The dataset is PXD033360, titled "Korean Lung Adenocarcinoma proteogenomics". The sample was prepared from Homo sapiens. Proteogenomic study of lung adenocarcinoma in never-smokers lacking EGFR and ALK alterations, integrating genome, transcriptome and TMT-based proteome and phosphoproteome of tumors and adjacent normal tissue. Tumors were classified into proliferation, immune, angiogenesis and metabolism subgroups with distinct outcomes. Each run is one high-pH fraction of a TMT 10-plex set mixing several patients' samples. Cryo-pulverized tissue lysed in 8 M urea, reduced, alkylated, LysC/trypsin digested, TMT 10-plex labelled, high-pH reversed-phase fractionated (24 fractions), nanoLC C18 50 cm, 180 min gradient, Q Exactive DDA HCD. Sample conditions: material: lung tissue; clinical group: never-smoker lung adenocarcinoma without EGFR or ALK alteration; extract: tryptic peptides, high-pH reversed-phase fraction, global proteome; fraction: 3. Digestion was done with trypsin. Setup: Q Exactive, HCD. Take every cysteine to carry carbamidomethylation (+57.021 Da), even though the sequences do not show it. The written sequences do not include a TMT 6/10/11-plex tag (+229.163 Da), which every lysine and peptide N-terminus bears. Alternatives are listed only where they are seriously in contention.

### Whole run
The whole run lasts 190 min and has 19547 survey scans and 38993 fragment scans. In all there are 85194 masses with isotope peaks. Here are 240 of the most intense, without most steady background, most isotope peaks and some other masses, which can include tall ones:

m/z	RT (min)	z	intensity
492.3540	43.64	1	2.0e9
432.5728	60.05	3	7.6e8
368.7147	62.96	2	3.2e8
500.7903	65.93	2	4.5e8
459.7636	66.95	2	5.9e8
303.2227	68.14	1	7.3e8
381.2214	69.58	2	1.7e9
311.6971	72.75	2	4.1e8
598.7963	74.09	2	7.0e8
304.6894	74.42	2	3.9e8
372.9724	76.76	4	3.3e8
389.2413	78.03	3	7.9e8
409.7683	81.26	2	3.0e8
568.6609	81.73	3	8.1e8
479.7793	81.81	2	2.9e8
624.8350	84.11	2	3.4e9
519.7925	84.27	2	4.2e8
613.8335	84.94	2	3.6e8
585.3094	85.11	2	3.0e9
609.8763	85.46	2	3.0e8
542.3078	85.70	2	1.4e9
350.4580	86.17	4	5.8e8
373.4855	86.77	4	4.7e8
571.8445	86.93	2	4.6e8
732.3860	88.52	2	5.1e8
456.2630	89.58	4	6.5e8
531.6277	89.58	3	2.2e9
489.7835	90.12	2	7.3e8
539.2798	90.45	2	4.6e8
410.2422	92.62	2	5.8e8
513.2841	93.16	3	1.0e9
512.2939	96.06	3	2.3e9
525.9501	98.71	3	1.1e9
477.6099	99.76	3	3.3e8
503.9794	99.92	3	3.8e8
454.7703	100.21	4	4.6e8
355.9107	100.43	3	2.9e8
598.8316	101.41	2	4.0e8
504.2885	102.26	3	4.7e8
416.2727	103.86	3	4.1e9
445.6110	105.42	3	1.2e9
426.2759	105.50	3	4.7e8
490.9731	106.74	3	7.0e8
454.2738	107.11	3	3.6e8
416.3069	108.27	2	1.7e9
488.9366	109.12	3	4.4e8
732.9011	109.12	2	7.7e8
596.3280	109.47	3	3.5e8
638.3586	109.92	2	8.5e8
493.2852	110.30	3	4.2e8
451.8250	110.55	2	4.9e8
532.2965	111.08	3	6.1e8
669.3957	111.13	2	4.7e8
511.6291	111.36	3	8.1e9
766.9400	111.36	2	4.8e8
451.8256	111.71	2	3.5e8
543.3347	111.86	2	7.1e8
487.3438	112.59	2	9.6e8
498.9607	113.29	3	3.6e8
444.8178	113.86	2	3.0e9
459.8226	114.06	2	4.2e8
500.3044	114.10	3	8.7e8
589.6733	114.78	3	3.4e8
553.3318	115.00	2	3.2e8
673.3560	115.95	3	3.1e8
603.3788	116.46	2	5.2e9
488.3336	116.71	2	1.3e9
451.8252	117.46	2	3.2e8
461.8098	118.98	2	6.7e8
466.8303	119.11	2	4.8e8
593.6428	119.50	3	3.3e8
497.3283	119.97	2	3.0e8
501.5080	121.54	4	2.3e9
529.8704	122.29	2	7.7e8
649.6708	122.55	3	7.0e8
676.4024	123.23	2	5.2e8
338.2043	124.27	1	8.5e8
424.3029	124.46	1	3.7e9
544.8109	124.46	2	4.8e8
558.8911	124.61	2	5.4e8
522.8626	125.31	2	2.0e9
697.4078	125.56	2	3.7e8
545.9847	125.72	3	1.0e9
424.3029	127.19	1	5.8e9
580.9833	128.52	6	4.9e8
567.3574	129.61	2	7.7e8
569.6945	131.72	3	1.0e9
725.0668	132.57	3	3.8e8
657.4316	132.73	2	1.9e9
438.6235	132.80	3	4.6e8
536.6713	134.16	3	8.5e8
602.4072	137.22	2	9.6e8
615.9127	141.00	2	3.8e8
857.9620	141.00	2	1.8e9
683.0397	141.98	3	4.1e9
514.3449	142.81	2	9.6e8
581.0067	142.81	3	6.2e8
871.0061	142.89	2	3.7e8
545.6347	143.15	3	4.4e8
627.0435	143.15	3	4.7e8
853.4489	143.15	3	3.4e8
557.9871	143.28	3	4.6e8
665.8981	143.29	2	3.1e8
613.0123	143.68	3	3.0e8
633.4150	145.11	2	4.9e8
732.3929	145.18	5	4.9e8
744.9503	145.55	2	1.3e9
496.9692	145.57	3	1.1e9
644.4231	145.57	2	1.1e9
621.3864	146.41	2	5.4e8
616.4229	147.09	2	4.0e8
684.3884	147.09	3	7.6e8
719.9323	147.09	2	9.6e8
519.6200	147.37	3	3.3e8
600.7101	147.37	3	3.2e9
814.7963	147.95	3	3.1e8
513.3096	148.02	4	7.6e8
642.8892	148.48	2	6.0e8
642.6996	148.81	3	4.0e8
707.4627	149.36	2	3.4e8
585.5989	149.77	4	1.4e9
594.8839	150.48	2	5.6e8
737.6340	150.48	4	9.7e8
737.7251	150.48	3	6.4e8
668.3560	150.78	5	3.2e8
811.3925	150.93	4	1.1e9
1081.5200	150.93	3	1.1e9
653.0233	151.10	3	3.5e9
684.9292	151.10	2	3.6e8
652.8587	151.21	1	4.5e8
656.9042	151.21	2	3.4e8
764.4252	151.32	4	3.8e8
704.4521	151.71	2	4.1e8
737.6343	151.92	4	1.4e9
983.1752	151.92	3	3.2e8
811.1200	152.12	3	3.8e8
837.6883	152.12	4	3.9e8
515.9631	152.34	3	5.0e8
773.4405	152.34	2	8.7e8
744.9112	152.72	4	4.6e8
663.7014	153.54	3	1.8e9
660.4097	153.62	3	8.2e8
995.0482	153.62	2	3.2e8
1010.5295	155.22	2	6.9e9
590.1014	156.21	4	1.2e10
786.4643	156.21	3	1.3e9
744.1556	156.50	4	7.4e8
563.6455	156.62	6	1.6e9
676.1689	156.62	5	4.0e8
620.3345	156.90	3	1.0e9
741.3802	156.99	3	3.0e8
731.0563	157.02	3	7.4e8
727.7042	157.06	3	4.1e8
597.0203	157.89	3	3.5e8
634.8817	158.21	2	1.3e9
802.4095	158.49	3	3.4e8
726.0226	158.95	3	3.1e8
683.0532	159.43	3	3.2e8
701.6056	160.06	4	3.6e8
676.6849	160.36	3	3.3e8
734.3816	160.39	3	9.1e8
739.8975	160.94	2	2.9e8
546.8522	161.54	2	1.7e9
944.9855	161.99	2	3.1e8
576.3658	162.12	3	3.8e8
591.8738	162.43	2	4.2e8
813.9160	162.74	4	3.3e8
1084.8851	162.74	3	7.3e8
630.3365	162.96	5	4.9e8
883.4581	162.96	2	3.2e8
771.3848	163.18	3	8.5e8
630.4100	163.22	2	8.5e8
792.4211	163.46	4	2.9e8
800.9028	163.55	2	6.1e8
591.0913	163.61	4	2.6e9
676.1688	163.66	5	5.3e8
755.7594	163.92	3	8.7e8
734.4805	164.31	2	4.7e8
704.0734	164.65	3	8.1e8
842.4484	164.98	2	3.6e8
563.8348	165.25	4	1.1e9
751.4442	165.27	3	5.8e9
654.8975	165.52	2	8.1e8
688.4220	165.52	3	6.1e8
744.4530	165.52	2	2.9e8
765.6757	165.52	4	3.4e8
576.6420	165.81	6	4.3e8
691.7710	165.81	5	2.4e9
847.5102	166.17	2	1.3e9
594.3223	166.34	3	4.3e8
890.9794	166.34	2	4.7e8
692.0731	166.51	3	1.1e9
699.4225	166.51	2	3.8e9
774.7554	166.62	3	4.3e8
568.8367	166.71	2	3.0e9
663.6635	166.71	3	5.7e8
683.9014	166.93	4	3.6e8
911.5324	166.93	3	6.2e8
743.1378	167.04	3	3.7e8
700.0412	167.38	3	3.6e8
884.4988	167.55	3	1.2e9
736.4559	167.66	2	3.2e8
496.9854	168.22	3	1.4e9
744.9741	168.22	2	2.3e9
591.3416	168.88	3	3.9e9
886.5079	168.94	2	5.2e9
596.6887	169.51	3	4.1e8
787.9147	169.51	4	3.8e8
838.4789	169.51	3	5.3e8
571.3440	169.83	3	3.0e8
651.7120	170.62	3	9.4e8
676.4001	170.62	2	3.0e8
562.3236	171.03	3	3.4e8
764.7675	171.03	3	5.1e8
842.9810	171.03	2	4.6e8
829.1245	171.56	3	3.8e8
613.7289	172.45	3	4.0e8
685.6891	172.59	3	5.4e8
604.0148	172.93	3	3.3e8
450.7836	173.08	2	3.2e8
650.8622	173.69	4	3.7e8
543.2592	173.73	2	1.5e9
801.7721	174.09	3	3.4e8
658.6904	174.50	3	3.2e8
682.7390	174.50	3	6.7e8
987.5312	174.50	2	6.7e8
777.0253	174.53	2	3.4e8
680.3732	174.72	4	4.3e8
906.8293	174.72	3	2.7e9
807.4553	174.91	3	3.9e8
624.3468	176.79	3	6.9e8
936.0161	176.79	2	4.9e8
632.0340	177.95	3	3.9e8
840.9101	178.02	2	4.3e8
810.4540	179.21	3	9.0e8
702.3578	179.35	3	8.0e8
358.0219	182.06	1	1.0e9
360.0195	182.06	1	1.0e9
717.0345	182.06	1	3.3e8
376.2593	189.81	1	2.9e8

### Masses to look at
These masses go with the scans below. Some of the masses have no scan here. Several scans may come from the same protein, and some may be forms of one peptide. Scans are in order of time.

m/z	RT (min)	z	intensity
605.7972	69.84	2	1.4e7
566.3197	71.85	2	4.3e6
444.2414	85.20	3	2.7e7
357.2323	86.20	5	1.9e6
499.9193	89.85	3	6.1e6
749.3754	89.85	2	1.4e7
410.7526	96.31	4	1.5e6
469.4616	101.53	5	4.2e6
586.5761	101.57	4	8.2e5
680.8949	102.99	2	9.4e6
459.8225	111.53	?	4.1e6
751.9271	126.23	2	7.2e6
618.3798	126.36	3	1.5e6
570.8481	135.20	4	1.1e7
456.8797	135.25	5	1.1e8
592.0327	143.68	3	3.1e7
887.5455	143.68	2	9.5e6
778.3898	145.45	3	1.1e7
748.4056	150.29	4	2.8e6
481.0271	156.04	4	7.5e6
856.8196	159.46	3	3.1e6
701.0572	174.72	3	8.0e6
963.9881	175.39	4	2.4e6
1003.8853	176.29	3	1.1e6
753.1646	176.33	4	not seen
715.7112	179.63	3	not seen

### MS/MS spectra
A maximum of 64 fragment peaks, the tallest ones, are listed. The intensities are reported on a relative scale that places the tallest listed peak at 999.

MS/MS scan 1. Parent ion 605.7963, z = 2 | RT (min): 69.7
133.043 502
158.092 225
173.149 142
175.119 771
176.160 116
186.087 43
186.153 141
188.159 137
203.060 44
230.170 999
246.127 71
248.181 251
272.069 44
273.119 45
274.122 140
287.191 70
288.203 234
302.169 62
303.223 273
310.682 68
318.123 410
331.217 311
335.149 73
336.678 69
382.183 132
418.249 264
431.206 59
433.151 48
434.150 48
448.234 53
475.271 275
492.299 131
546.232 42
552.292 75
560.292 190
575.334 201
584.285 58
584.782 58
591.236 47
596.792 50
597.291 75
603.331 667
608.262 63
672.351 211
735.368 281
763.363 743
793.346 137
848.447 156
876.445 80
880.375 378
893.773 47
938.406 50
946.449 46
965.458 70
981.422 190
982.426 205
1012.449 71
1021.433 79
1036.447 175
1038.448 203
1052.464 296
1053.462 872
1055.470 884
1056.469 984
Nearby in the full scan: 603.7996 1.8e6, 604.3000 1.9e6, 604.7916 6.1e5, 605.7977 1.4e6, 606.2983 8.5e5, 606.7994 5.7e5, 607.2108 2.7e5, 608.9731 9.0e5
Candidates, best first:
#1 TSGQCLCR, 0.99
Protein: Laminin subunit beta-2 (LAMB2, P55268)
What each peak is: 175.119 = y1 | 335.149 = y2 | 448.234 = y3 | 608.262 = y4 | 793.346 = y6 | 880.375 = y7 | 331.217 = b1 | 418.249 = b2 | 475.271 = b3 | 603.331 = b4 | 763.363 = b5 | 876.445 = b6 | 158.092 = y1-NH3 | 318.123 = y2-NH3 | 431.206 = y3-NH3 | 591.236 = y4-NH3 | 303.223 = a1 | 575.334 = a4 | 735.368 = a5 | 848.447 = a6 | 596.792 = precursor-H2O 2+ | 273.119 = internal-SGQ | 433.151 = internal-SGQC | 434.150 = internal-CLC | 133.043 = immonium C(cam) | 230.170 = tag ion

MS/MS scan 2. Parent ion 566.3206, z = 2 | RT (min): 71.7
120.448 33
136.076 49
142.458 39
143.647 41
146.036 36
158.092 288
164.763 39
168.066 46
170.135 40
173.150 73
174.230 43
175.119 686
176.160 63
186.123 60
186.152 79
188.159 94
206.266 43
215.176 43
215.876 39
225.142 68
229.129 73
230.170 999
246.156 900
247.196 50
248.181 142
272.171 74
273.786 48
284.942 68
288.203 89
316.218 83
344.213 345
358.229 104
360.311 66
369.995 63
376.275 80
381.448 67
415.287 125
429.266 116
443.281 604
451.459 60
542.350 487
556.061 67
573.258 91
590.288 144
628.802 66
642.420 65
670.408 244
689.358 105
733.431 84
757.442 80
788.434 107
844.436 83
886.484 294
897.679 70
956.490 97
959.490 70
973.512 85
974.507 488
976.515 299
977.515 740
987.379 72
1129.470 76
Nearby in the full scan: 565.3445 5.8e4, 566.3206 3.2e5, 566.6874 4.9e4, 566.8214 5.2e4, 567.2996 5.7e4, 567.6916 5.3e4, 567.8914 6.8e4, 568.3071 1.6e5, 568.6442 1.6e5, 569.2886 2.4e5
Candidates, best first:
#1 NVVQSEAR, 0.99
Protein: eEF1A lysine and N-terminal methyltransferase (METTL13, Q8N6R0)
What each peak is: 175.119 = y1 | 246.156 = y2 | 590.288 = y5 | 689.358 = y6 | 344.213 = b1 | 443.281 = b2 | 542.350 = b3 | 670.408 = b4 | 757.442 = b5 | 886.484 = b6 | 158.092 = y1-NH3 | 229.129 = y2-NH3 | 573.258 = y5-NH3 | 316.218 = a1 | 415.287 = a2 | 230.170 = tag ion

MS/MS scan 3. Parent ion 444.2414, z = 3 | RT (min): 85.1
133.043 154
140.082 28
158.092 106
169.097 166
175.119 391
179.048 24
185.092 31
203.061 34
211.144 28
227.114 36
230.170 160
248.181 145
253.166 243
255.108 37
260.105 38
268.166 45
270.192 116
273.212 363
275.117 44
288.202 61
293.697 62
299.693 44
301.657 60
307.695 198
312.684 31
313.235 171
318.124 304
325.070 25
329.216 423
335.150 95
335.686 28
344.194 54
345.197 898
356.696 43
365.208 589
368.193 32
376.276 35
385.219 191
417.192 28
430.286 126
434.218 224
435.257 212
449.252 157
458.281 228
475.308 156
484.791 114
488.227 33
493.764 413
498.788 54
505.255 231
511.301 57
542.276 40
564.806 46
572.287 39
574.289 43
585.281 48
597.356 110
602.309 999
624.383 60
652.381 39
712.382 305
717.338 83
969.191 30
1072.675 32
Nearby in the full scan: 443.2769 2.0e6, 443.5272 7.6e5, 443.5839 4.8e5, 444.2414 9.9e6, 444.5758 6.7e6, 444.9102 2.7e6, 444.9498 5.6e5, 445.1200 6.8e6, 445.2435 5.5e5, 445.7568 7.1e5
Candidates, best first:
#1 DLRDPAVCR, 0.99
Protein: Laminin subunit beta-2 (LAMB2, P55268)
What each peak is: 175.119 = y1 | 335.150 = y2 | 434.218 = y3 | 505.255 = y4 | 602.309 = y5 | 301.657 = y5 2+ | 717.338 = y6 | 493.764 = y8 2+ | 345.197 = b1 | 458.281 = b2 | 307.695 = b3 2+ | 365.208 = b4 2+ | 449.252 = b6 2+ | 498.788 = b7 2+ | 158.092 = y1-NH3 | 318.124 = y2-NH3 | 417.192 = y3-NH3 | 488.227 = y4-NH3 | 585.281 = y5-NH3 | 597.356 = b3-NH3 | 712.382 = b4-NH3 | 356.696 = b4-NH3 2+ | 430.286 = a2 | 169.097 = internal-PA | 260.105 = internal-VC | 268.166 = internal-PAV | 270.192 = internal-LR | 385.219 = internal-LRD | 133.043 = immonium C(cam) | 230.170 = tag ion

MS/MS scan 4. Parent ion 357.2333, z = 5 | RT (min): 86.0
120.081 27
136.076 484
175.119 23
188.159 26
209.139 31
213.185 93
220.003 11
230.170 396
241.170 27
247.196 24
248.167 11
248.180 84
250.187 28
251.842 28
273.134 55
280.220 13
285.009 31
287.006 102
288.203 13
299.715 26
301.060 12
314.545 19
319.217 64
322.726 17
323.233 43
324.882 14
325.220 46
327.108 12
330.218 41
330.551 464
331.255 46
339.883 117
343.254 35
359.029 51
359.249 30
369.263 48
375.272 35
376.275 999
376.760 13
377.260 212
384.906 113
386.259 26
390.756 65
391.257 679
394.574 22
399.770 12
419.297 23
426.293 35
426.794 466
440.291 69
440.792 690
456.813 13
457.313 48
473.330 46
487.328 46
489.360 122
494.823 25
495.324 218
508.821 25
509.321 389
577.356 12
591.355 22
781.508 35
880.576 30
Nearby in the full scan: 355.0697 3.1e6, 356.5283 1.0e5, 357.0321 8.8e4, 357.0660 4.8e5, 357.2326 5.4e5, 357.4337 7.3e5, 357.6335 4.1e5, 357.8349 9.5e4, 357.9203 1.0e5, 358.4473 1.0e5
Candidates, best first:
#1 KGHVHYLIK, 0.98
Protein: Chromodomain-helicase-DNA-binding protein 4 (CHD4, Q14839)
What each peak is: 376.275 = y1 | 489.360 = y2 | 322.726 = b2 2+ | 781.508 = b3 | 391.257 = b3 2+ | 880.576 = b4 | 440.792 = b4 2+ | 509.321 = b5 2+ | 339.883 = b5 3+ | 359.249 = y1-NH3 | 136.076 = immonium Y | 230.170 = tag ion

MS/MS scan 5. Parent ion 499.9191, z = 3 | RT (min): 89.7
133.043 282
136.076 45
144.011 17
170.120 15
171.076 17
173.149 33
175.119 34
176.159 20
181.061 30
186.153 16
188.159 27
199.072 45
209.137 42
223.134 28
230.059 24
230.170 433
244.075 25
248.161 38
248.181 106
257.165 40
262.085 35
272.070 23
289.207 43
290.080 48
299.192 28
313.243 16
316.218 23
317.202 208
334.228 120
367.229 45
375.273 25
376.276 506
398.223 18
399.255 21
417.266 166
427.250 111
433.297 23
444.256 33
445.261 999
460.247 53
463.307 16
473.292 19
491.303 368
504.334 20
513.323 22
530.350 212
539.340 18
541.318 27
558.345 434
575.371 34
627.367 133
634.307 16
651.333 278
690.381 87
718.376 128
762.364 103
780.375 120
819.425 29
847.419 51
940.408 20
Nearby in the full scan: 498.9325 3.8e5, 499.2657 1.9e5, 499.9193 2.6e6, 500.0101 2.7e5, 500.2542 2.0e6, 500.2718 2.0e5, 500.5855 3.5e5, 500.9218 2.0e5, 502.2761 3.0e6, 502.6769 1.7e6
Candidates, best first:
#1 SQLCECDK, 0.99
Protein: Phospholipase A2, membrane associated (PLA2G2A, P14555)
What each peak is: 376.276 = y1 | 491.303 = y2 | 651.333 = y3 | 780.375 = y4 | 940.408 = y5 | 317.202 = b1 | 445.261 = b2 | 558.345 = b3 | 718.376 = b4 | 847.419 = b5 | 473.292 = y2-H2O | 634.307 = y3-NH3 | 762.364 = y4-H2O | 427.250 = b2-H2O | 541.318 = b3-NH3 | 289.207 = a1 | 417.266 = a2 | 530.350 = a3 | 690.381 = a4 | 819.425 = a5 | 262.085 = internal-CE-CO | 272.070 = internal-CE-H2O | 290.080 = internal-CE | 133.043 = immonium C(cam) | 230.170 = tag ion

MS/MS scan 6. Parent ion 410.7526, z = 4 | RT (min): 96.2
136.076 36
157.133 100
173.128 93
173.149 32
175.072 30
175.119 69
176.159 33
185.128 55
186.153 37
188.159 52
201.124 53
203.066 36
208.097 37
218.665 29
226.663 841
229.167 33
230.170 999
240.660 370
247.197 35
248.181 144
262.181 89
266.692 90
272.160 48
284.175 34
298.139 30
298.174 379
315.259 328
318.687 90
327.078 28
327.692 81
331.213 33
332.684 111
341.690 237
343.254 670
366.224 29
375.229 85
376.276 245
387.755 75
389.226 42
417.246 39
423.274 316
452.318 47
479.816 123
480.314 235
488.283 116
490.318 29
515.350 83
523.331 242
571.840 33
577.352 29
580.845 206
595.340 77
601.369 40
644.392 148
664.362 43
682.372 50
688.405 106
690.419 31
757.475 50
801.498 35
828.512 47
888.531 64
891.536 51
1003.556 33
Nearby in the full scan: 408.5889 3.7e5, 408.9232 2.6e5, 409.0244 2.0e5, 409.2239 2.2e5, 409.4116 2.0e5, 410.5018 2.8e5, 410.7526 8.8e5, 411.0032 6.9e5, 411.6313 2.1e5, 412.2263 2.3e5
Candidates, best first:
#1 LHDSLAIERK, 0.99
Protein: Signal peptidase complex subunit 2 (SPCS2, Q15005)
What each peak is: 376.276 = y1 | 266.692 = y2 2+ | 331.213 = y3 2+ | 387.755 = y4 2+ | 423.274 = y5 2+ | 479.816 = y6 2+ | 523.331 = y7 2+ | 580.845 = y8 2+ | 343.254 = b1 | 480.314 = b2 | 240.660 = b2 2+ | 595.340 = b3 | 298.174 = b3 2+ | 682.372 = b4 | 341.690 = b4 2+ | 515.350 = y2-NH3 | 644.392 = y3-NH3 | 757.475 = y4-NH3 | 828.512 = y5-NH3 | 571.840 = y8-H2O 2+ | 664.362 = b4-H2O | 332.684 = b4-H2O 2+ | 389.226 = b5-H2O 2+ | 315.259 = a1 | 452.318 = a2 | 157.133 = internal-LA-CO | 173.128 = internal-SL-CO | 175.072 = internal-DS-CO | 185.128 = internal-LA | 201.124 = internal-SL | 203.066 = internal-DS | 272.160 = internal-SLA | 230.170 = tag ion

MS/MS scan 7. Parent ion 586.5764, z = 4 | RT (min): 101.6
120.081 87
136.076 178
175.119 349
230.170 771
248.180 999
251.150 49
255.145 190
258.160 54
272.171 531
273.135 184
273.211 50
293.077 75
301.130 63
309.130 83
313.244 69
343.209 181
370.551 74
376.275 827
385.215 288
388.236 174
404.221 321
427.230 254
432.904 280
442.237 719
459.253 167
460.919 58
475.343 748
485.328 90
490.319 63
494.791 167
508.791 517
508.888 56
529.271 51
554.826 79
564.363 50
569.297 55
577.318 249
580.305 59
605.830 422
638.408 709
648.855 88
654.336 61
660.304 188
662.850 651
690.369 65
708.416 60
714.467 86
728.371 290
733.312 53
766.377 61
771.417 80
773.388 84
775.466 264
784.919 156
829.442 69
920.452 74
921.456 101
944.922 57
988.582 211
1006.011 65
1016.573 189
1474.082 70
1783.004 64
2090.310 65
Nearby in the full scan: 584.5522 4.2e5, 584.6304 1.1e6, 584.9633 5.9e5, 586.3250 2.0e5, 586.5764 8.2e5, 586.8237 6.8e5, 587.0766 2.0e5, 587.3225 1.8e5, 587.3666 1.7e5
Candidates, best first:
#1 ERPAYAVHGNMLHYVK, 0.99
Protein: Coatomer subunit alpha (COPA, P53621)
What each peak is: 376.275 = y1 | 475.343 = y2 | 638.408 = y3 | 775.466 = y4 | 388.236 = y4 2+ | 258.160 = b2 2+ | 459.253 = b6 2+ | 1016.573 = b7 | 508.791 = b7 2+ | 577.318 = b8 2+ | 385.215 = b8 3+ | 605.830 = b9 2+ | 404.221 = b9 3+ | 662.850 = b10 2+ | 442.237 = b10 3+ | 728.371 = b11 2+ | 784.919 = b12 2+ | 569.297 = b13 3+ | 829.442 = b5-NH3 | 654.336 = b10-NH3 2+ | 988.582 = a7 | 251.150 = internal-LH | 273.135 = internal-HY-CO | 301.130 = internal-HY | 309.130 = internal-HGN | 136.076 = immonium Y | 230.170 = tag ion

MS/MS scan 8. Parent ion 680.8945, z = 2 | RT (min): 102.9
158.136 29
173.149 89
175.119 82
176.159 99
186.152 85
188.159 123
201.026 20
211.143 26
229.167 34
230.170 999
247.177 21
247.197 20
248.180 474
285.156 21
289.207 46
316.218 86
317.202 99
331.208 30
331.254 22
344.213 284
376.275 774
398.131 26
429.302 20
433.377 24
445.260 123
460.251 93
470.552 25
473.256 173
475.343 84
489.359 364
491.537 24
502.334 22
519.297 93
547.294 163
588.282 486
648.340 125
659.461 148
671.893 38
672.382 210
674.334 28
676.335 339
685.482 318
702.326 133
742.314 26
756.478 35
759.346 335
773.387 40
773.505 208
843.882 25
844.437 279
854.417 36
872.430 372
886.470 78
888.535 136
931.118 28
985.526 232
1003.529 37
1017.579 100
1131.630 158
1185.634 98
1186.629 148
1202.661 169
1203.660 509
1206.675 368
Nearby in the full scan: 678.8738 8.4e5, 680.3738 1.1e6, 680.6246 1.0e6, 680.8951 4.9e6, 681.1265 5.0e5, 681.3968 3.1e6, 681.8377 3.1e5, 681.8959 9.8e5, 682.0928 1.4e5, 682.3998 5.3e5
Candidates, best first:
#1 NEDNGIIK, 0.99
Protein: Large ribosomal subunit protein uL4 (RPL4, P36578)
What each peak is: 376.275 = y1 | 489.359 = y2 | 659.461 = y4 | 773.505 = y5 | 888.535 = y6 | 1017.579 = y7 | 344.213 = b1 | 473.256 = b2 | 588.282 = b3 | 702.326 = b4 | 759.346 = b5 | 872.430 = b6 | 756.478 = y5-NH3 | 742.314 = b5-NH3 | 854.417 = b6-H2O | 316.218 = a1 | 445.260 = a2 | 674.334 = a4 | 844.437 = a6 | 671.893 = precursor-H2O 2+ | 672.382 = precursor-NH3 2+ | 285.156 = internal-NGI | 230.170 = tag ion

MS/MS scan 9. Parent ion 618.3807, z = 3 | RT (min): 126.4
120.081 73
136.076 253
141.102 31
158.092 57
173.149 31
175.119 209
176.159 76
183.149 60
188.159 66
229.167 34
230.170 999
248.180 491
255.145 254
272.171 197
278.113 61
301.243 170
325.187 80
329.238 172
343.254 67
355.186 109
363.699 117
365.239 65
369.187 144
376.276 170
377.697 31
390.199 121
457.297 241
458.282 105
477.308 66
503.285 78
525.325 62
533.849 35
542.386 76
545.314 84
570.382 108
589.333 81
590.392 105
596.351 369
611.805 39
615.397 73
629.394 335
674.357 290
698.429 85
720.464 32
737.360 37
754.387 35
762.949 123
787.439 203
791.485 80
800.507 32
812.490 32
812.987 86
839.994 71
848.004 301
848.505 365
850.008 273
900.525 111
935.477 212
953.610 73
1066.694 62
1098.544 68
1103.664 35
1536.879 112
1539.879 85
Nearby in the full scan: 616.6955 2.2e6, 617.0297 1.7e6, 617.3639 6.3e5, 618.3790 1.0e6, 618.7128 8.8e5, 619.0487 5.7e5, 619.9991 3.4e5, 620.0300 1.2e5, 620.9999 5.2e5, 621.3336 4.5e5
Candidates, best first:
#1 VESELIKPINPR, 0.99
Protein: Vitamin K-dependent protein S (PROS1, P07225)
What each peak is: 175.119 = y1 | 272.171 = y2 | 596.351 = y5 | 953.610 = y6 | 477.308 = y6 2+ | 1066.694 = y7 | 533.849 = y7 2+ | 590.392 = y8 2+ | 698.429 = y10 2+ | 762.949 = y11 2+ | 329.238 = b1 | 458.282 = b2 | 545.314 = b3 | 674.357 = b4 | 787.439 = b5 | 900.525 = b6 | 629.394 = b7 2+ | 791.485 = b10 2+ | 158.092 = y1-NH3 | 255.145 = y2-NH3 | 369.187 = y3-NH3 | 301.243 = a1 | 325.187 = internal-PIN | 230.170 = tag ion

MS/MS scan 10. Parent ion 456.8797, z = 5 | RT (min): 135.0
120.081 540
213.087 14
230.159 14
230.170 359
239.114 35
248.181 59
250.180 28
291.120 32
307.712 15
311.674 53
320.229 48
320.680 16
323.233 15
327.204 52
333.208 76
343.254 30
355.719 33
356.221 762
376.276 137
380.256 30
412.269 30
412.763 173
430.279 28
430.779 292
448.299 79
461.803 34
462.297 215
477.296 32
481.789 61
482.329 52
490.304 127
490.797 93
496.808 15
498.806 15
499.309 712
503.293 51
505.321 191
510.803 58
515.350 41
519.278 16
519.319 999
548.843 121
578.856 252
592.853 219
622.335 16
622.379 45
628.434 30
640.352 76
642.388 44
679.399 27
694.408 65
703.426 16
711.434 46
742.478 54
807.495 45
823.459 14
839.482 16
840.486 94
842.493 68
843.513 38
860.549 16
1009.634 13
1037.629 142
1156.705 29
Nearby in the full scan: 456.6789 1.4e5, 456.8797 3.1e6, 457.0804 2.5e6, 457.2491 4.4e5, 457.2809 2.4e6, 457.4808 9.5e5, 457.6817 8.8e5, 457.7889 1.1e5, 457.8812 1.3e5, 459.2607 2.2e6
Candidates, best first:
#1 IRPDIVNFVHTNLRK, 0.99
Protein: Large ribosomal subunit protein uL4 (RPL4, P36578)
What each peak is: 376.276 = y1 | 323.233 = y3 2+ | 380.256 = y4 2+ | 860.549 = y5 | 430.779 = y5 2+ | 499.309 = y6 2+ | 333.208 = y6 3+ | 548.843 = y7 2+ | 622.379 = y8 2+ | 679.399 = y9 2+ | 343.254 = b1 | 250.180 = b2 2+ | 711.434 = b4 | 356.221 = b4 2+ | 412.763 = b5 2+ | 462.297 = b6 2+ | 1037.629 = b7 | 519.319 = b7 2+ | 592.853 = b8 2+ | 642.388 = b9 2+ | 515.350 = y2-NH3 | 628.434 = y3-NH3 | 742.478 = y4-NH3 | 490.304 = y6-H2O 2+ | 490.797 = y6-NH3 2+ | 482.329 = b2-NH3 | 694.408 = b4-NH3 | 807.495 = b5-NH3 | 510.803 = b7-NH3 2+ | 1009.634 = a7 | 213.087 = internal-PD | 239.114 = internal-HT | 327.204 = internal-IVN | 120.081 = immonium F | 230.170 = tag ion

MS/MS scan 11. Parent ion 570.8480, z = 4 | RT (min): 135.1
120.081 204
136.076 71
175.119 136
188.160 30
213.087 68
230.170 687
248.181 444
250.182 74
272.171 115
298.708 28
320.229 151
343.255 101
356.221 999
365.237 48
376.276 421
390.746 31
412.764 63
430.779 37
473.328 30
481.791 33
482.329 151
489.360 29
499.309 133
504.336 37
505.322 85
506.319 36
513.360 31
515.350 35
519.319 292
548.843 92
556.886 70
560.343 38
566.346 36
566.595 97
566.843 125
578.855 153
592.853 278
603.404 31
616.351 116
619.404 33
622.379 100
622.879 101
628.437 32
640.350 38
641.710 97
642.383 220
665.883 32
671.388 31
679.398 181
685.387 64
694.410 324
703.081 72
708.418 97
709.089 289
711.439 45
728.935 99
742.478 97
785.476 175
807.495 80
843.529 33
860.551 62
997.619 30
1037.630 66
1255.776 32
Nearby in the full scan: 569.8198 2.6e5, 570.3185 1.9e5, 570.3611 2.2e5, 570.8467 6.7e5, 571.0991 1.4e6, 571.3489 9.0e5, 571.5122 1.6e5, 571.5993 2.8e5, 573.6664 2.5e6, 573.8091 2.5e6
The same neutral mass as scan 10, at another charge and at about the same time. The peaks in common include scan 10's b9 2+, y1, y5, y5 2+, y6 2+, y7 2+, y8 2+ and y9 2+.
Candidates, best first:
#1 IRPDIVNFVHTNLRK, 0.99
Protein: Large ribosomal subunit protein uL4 (RPL4, P36578)
What each peak is: 376.276 = y1 | 860.551 = y5 | 430.779 = y5 2+ | 997.619 = y6 | 499.309 = y6 2+ | 548.843 = y7 2+ | 622.379 = y8 2+ | 679.398 = y9 2+ | 728.935 = y10 2+ | 785.476 = y11 2+ | 343.255 = b1 | 250.182 = b2 2+ | 298.708 = b3 2+ | 711.439 = b4 | 356.221 = b4 2+ | 412.764 = b5 2+ | 1037.630 = b7 | 519.319 = b7 2+ | 592.853 = b8 2+ | 642.383 = b9 2+ | 515.350 = y2-NH3 | 628.437 = y3-NH3 | 742.478 = y4-NH3 | 843.529 = y5-NH3 | 482.329 = b2-NH3 | 694.410 = b4-NH3 | 807.495 = b5-NH3 | 566.346 = precursor-H2O 4+ | 566.595 = precursor-NH3 4+ | 213.087 = internal-PD | 120.081 = immonium F | 230.170 = tag ion | 566.843 = precursor-NH3 4+ 13C | 622.879 = y8 2+ 13C

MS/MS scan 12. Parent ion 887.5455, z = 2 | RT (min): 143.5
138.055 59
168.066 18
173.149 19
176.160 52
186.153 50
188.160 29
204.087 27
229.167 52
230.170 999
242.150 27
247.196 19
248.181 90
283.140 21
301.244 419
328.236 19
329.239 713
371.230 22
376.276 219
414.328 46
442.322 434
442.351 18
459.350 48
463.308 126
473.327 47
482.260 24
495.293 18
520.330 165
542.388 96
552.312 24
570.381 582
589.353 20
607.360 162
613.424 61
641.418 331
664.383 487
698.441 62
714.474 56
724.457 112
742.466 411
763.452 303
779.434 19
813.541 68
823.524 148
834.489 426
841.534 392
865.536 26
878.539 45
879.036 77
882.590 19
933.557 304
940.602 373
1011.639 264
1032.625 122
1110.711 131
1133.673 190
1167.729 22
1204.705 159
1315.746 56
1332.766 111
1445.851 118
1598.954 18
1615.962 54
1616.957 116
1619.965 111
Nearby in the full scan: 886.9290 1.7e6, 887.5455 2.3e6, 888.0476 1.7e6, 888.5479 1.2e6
Candidates, best first:
#1 VLQATVVAVGSGSK, 0.99
Protein: 10 kDa heat shock protein, mitochondrial (HSPE1, P61604)
What each peak is: 376.276 = y1 | 463.308 = y2 | 520.330 = y3 | 607.360 = y4 | 664.383 = y5 | 763.452 = y6 | 834.489 = y7 | 933.557 = y8 | 1032.625 = y9 | 1133.673 = y10 | 1204.705 = y11 | 1332.766 = y12 | 1445.851 = y13 | 329.239 = b1 | 442.322 = b2 | 570.381 = b3 | 641.418 = b4 | 742.466 = b5 | 841.534 = b6 | 940.602 = b7 | 1011.639 = b8 | 1110.711 = b9 | 1167.729 = b10 | 589.353 = y4-H2O | 1315.746 = y12-NH3 | 724.457 = b5-H2O | 823.524 = b6-H2O | 301.244 = a1 | 414.328 = a2 | 542.388 = a3 | 613.424 = a4 | 714.474 = a5 | 813.541 = a6 | 878.539 = precursor-H2O 2+ | 879.036 = precursor-NH3 2+ | 242.150 = internal-LQ | 371.230 = internal-ATVV | 230.170 = tag ion

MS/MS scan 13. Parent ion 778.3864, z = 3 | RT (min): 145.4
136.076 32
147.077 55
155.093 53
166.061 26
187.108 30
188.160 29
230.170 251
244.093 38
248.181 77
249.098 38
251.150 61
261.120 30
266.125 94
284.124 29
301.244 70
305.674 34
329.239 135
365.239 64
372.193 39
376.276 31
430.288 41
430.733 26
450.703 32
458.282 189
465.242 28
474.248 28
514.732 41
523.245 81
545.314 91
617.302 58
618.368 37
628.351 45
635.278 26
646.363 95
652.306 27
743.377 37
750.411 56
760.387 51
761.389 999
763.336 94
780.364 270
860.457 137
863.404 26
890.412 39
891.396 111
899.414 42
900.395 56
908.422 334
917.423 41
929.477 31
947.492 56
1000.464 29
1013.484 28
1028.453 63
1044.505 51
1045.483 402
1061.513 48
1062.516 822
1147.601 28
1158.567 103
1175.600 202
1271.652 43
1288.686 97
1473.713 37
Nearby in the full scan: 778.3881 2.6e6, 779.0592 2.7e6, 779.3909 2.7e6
Candidates, best first:
#1 VESTDVSDLLHQYREANQ, 0.90
Protein: Proteasome subunit beta type-8 (PSMB8, P28062)
What each peak is: 147.077 = y1 | 261.120 = y2 | 617.302 = y5 | 780.364 = y6 | 908.422 = y7 | 1045.483 = y8 | 523.245 = y8 2+ | 1158.567 = y9 | 1271.652 = y10 | 1473.713 = y12 | 329.239 = b1 | 458.282 = b2 | 545.314 = b3 | 646.363 = b4 | 761.389 = b5 | 860.457 = b6 | 947.492 = b7 | 1062.516 = b8 | 1175.600 = b9 | 1288.686 = b10 | 244.093 = y2-NH3 | 763.336 = y6-NH3 | 890.412 = y7-H2O | 891.396 = y7-NH3 | 1028.453 = y8-NH3 | 514.732 = y8-NH3 2+ | 628.351 = b4-H2O | 743.377 = b5-H2O | 929.477 = b7-H2O | 1044.505 = b8-H2O | 301.244 = a1 | 430.288 = a2 | 618.368 = a4 | 1147.601 = a9 | 187.108 = internal-VS | 251.150 = internal-LH | 266.125 = internal-HQ | 136.076 = immonium Y | 230.170 = tag ion

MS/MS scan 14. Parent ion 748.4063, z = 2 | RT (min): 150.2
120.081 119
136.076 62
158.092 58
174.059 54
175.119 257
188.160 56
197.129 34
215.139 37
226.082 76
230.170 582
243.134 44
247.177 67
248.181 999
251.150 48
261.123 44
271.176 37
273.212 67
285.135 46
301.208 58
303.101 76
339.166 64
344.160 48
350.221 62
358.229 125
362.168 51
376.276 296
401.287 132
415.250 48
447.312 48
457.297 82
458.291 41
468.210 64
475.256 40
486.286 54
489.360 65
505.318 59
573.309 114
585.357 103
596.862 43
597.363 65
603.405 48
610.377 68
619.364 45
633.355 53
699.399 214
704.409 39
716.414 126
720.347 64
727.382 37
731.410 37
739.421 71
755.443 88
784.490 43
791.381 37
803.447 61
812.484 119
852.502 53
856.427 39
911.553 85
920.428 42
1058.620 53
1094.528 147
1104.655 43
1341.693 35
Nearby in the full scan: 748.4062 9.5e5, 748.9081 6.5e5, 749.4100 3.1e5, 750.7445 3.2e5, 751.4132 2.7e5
Candidates, best first:
#1 AGGAFDPYTLVR, 0.70
Protein: Synaptogyrin-1 (SYNGR1, O43759), if the peptide is right
What each peak is: 175.119 = y1 | 301.208 = b1 | 358.229 = b2 | 415.250 = b3 | 486.286 = b4 | 633.355 = b5 | 158.092 = y1-NH3 | 731.410 = y6-NH3 | 273.212 = a1 | 458.291 = a4 | 120.081 = immonium F | 136.076 = immonium Y | 230.170 = tag ion

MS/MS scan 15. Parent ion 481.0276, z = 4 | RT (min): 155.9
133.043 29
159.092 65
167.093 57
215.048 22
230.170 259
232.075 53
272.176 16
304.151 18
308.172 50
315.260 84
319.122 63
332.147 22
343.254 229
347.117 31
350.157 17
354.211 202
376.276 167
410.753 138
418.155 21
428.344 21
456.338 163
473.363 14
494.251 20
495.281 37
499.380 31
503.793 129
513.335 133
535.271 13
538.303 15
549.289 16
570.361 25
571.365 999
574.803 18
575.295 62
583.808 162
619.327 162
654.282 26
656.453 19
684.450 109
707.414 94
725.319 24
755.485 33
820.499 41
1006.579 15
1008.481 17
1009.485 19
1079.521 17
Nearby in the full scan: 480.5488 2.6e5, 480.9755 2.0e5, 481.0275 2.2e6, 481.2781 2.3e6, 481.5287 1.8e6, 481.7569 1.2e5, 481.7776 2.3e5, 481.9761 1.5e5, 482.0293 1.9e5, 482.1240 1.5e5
Candidates, best first:
#1 LLDICAAM(ox)GLLEK, 0.95
Protein: Probable bifunctional dTTP/UTP pyrophosphatase/methyltransferase protein (ASMTL, O95671)
What each peak is: 376.276 = y1 | 1006.579 = y7 | 503.793 = y7 2+ | 619.327 = y9 2+ | 343.254 = b1 | 456.338 = b2 | 571.365 = b3 | 684.450 = b4 | 495.281 = y7-NH3 2+ | 315.260 = a1 | 428.344 = a2 | 656.453 = a4 | 232.075 = internal-CA | 133.043 = immonium C(cam) | 230.170 = tag ion

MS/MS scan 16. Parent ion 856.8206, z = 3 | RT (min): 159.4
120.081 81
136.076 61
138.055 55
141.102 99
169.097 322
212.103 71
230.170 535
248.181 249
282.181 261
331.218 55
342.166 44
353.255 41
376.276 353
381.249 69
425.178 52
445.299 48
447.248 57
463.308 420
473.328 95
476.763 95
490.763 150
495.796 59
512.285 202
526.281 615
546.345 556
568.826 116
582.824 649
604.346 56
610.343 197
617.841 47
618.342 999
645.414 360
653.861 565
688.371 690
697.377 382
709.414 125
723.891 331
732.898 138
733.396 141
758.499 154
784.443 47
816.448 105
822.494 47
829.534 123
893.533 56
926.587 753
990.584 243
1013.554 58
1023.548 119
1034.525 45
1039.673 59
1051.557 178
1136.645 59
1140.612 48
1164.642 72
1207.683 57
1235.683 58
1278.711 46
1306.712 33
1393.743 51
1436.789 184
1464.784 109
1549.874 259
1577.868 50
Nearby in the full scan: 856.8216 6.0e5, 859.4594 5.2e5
Candidates, best first:
#1 RYAICSALAASALPALVM(ox)SK with an M+1 precursor, 0.99
Protein: Large ribosomal subunit protein uL4 (RPL4, P36578)
What each peak is: 376.276 = y1 | 463.308 = y2 | 610.343 = y3 | 709.414 = y4 | 822.494 = y5 | 893.533 = y6 | 990.584 = y7 | 495.796 = y7 2+ | 447.248 = b5 2+ | 490.763 = b6 2+ | 1051.557 = b7 | 526.281 = b7 2+ | 1164.642 = b8 | 582.824 = b8 2+ | 1235.683 = b9 | 618.342 = b9 2+ | 1306.712 = b10 | 653.861 = b10 2+ | 1393.743 = b11 | 697.377 = b11 2+ | 1464.784 = b12 | 732.898 = b12 2+ | 1577.868 = b13 | 445.299 = y2-H2O | 546.345 = y3-CH4SO | 645.414 = y4-CH4SO | 758.499 = y5-CH4SO | 829.534 = y6-CH4SO | 926.587 = y7-CH4SO | 1039.673 = y8-CH4SO | 1034.525 = b7-NH3 | 688.371 = b11-H2O 2+ | 723.891 = b12-H2O 2+ | 1136.645 = a8 | 1207.683 = a9 | 1278.711 = a10 | 1436.789 = a12 | 1549.874 = a13 | 141.102 = internal-PA-CO | 169.097 = internal-PA | 282.181 = internal-ALP | 381.249 = internal-PALV | 136.076 = immonium Y | 230.170 = tag ion | 733.396 = b12 2+ 13C

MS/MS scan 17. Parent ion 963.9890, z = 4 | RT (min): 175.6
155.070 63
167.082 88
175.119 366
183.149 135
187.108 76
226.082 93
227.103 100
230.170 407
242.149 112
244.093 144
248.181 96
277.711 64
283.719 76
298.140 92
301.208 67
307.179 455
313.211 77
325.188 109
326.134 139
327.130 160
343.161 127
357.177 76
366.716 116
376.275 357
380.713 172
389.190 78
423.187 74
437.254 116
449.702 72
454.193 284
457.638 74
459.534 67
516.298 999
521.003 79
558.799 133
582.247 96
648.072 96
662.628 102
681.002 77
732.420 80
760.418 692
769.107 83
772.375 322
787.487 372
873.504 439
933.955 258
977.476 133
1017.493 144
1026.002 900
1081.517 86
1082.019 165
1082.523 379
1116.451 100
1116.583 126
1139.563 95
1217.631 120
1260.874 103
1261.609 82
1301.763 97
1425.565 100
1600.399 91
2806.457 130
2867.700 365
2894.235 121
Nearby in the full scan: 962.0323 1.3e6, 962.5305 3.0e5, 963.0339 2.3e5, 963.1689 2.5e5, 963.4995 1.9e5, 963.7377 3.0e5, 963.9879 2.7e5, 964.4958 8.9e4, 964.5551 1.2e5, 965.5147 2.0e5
Candidates, best first:
#1 ATNPFLNETLQDVQPSPINPFSAFFEEQERR with an M+2 precursor, 0.90
Protein: Stonin-2 (STON2, Q8WXE9)
What each peak is: 175.119 = y1 | 933.955 = y15 2+ | 977.476 = y16 2+ | 1026.002 = y17 2+ | 1139.563 = y19 2+ | 301.208 = b1 | 516.298 = b3 | 760.418 = b5 | 873.504 = b6 | 1116.583 = b8 | 1217.631 = b9 | 313.211 = y2-H2O | 1017.493 = y17-NH3 2+ | 1081.517 = y18-NH3 2+ | 732.420 = a5 | 325.188 = internal-VQP | 343.161 = internal-QDV | 357.177 = internal-LNE | 230.170 = tag ion | 1082.019 = y18-NH3 2+ 13C | 1082.523 = y18-NH3 2+ 13C2

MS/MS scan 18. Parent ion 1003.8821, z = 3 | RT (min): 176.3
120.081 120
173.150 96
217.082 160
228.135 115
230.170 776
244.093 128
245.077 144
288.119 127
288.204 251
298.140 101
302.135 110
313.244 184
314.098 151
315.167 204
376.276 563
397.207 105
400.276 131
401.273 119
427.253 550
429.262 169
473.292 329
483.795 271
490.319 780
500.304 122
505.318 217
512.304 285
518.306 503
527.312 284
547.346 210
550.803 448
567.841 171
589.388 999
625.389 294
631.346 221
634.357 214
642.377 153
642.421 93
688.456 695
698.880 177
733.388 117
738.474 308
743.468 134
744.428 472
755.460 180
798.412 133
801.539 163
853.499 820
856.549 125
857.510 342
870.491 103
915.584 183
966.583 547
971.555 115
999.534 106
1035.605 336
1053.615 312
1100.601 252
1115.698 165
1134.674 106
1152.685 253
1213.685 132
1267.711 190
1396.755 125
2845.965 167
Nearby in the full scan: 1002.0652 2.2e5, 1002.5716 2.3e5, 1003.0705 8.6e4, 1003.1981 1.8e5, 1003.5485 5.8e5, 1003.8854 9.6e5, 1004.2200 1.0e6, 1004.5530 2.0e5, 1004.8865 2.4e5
Candidates, best first:
#1 QAAMILNELVTGAAGLEVEDLHEK, 0.99
Protein: TELO2-interacting protein 1 homolog (TTI1, O43156)
What each peak is: 376.276 = y1 | 505.318 = y2 | 642.377 = y3 | 755.460 = y4 | 870.491 = y5 | 999.534 = y6 | 429.262 = b2 | 500.304 = b3 | 631.346 = b4 | 744.428 = b5 | 857.510 = b6 | 971.555 = b7 | 1100.601 = b8 | 1213.685 = b9 | 1396.755 = b11-NH3 | 401.273 = a2 | 230.170 = tag ion

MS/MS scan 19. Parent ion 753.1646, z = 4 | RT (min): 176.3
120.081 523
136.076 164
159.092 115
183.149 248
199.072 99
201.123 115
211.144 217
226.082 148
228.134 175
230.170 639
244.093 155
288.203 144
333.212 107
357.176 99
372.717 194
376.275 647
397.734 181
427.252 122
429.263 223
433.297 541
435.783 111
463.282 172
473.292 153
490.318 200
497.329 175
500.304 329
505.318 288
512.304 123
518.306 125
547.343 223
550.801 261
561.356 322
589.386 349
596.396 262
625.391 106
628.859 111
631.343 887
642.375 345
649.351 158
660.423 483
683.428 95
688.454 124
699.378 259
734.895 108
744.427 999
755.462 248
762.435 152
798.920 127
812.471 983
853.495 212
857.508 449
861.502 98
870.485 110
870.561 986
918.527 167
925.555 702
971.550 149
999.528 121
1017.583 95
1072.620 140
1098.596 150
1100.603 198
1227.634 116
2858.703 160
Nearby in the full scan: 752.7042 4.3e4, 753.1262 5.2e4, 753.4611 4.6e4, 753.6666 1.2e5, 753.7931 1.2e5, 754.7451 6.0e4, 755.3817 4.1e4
The same neutral mass as scan 18, in a different charge state and at about the same time. Recurring here: scan 18's b7, b8, y1, y2, y3, y4, y5 and y6.
Candidates, best first:
#1 QAAMILNELVTGAAGLEVEDLHEK, 0.99
Protein: TELO2-interacting protein 1 homolog (TTI1, O43156)
What each peak is: 376.275 = y1 | 505.318 = y2 | 642.375 = y3 | 755.462 = y4 | 870.485 = y5 | 999.528 = y6 | 1098.596 = y7 | 1227.634 = y8 | 699.378 = y10 2+ | 734.895 = y11 2+ | 798.920 = y13 2+ | 429.263 = b2 | 500.304 = b3 | 631.343 = b4 | 744.427 = b5 | 857.508 = b6 | 971.550 = b7 | 1100.603 = b8 | 357.176 = internal-LNE | 230.170 = tag ion

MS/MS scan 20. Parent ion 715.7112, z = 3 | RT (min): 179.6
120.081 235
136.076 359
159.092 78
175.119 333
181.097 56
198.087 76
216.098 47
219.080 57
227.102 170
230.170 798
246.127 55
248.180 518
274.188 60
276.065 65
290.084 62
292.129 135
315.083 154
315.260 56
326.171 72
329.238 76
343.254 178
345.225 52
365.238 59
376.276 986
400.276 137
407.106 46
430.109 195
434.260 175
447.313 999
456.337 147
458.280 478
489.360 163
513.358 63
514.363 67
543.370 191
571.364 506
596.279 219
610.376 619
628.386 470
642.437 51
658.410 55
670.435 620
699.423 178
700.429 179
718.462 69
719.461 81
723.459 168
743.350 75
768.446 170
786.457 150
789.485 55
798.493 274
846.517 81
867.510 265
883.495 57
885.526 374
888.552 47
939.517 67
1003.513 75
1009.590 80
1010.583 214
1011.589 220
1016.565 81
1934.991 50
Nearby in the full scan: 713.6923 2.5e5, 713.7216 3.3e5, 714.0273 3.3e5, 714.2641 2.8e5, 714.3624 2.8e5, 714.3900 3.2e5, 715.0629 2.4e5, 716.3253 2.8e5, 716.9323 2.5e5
Candidates, best first:
#1 LDLVQSMMDCLYAK, 0.99
Protein: rRNA-processing protein FCF1 homolog (FCF1, Q9Y324)
What each peak is: 376.276 = y1 | 447.313 = y2 | 610.376 = y3 | 723.459 = y4 | 883.495 = y5 | 343.254 = b1 | 458.280 = b2 | 571.364 = b3 | 670.435 = b4 | 798.493 = b5 | 885.526 = b6 | 1016.565 = b7 | 867.510 = b6-H2O | 315.260 = a1 | 543.370 = a3 | 642.437 = a4 | 198.087 = internal-QS-H2O | 216.098 = internal-QS | 219.080 = internal-SM | 276.065 = internal-DC | 407.106 = internal-MDC | 136.076 = immonium Y | 230.170 = tag ion

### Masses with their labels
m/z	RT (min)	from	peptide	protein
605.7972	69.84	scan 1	TSGQCLCR	LAMB2
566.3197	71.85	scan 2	NVVQSEAR	METTL13
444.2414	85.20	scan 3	DLRDPAVCR	LAMB2
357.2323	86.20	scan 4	KGHVHYLIK	CHD4
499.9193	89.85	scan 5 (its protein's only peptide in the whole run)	SQLCECDK	PLA2G2A (rests on one peptide)
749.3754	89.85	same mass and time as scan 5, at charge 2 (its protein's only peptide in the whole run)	SQLCECDK	PLA2G2A (rests on one peptide)
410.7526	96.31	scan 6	LHDSLAIERK	SPCS2
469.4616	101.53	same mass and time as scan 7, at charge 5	ERPAYAVHGNMLHYVK	COPA
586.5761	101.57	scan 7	ERPAYAVHGNMLHYVK	COPA
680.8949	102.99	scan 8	NEDNGIIK	RPL4
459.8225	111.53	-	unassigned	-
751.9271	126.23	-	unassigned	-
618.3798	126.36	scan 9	VESELIKPINPR	PROS1
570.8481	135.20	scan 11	IRPDIVNFVHTNLRK	RPL4
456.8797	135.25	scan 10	IRPDIVNFVHTNLRK	RPL4
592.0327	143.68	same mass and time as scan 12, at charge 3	VLQATVVAVGSGSK	HSPE1
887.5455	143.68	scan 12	VLQATVVAVGSGSK	HSPE1
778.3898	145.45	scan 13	VESTDVSDLLHQYREANQ	PSMB8
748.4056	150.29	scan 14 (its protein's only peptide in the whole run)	AGGAFDPYTLVR (uncertain)	SYNGR1, if the peptide is right (rests on one peptide)
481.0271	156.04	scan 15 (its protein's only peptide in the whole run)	LLDICAAM(ox)GLLEK	ASMTL (rests on one peptide)
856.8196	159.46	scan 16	RYAICSALAASALPALVM(ox)SK with an M+1 precursor	RPL4
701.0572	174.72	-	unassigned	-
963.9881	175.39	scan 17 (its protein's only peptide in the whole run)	ATNPFLNETLQDVQPSPINPFSAFFEEQERR with an M+2 precursor	STON2 (rests on one peptide)
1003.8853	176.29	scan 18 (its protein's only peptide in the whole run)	QAAMILNELVTGAAGLEVEDLHEK	TTI1 (rests on one peptide)
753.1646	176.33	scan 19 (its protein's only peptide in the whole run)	QAAMILNELVTGAAGLEVEDLHEK	TTI1 (rests on one peptide)
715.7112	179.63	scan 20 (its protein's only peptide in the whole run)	LDLVQSMMDCLYAK	FCF1 (rests on one peptide)

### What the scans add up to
- Scans 1 and 3: 2 peptides of Laminin subunit beta-2 (LAMB2, P55268). These scans cover residues 400-408 and 846-853 of its 1798 residues.
- Scans 8, 10, 11 and 16: 3 peptides of Large ribosomal subunit protein uL4 (RPL4, P36578). These scans cover residues 32-46, 121-140 and 212-219 of its 427 residues.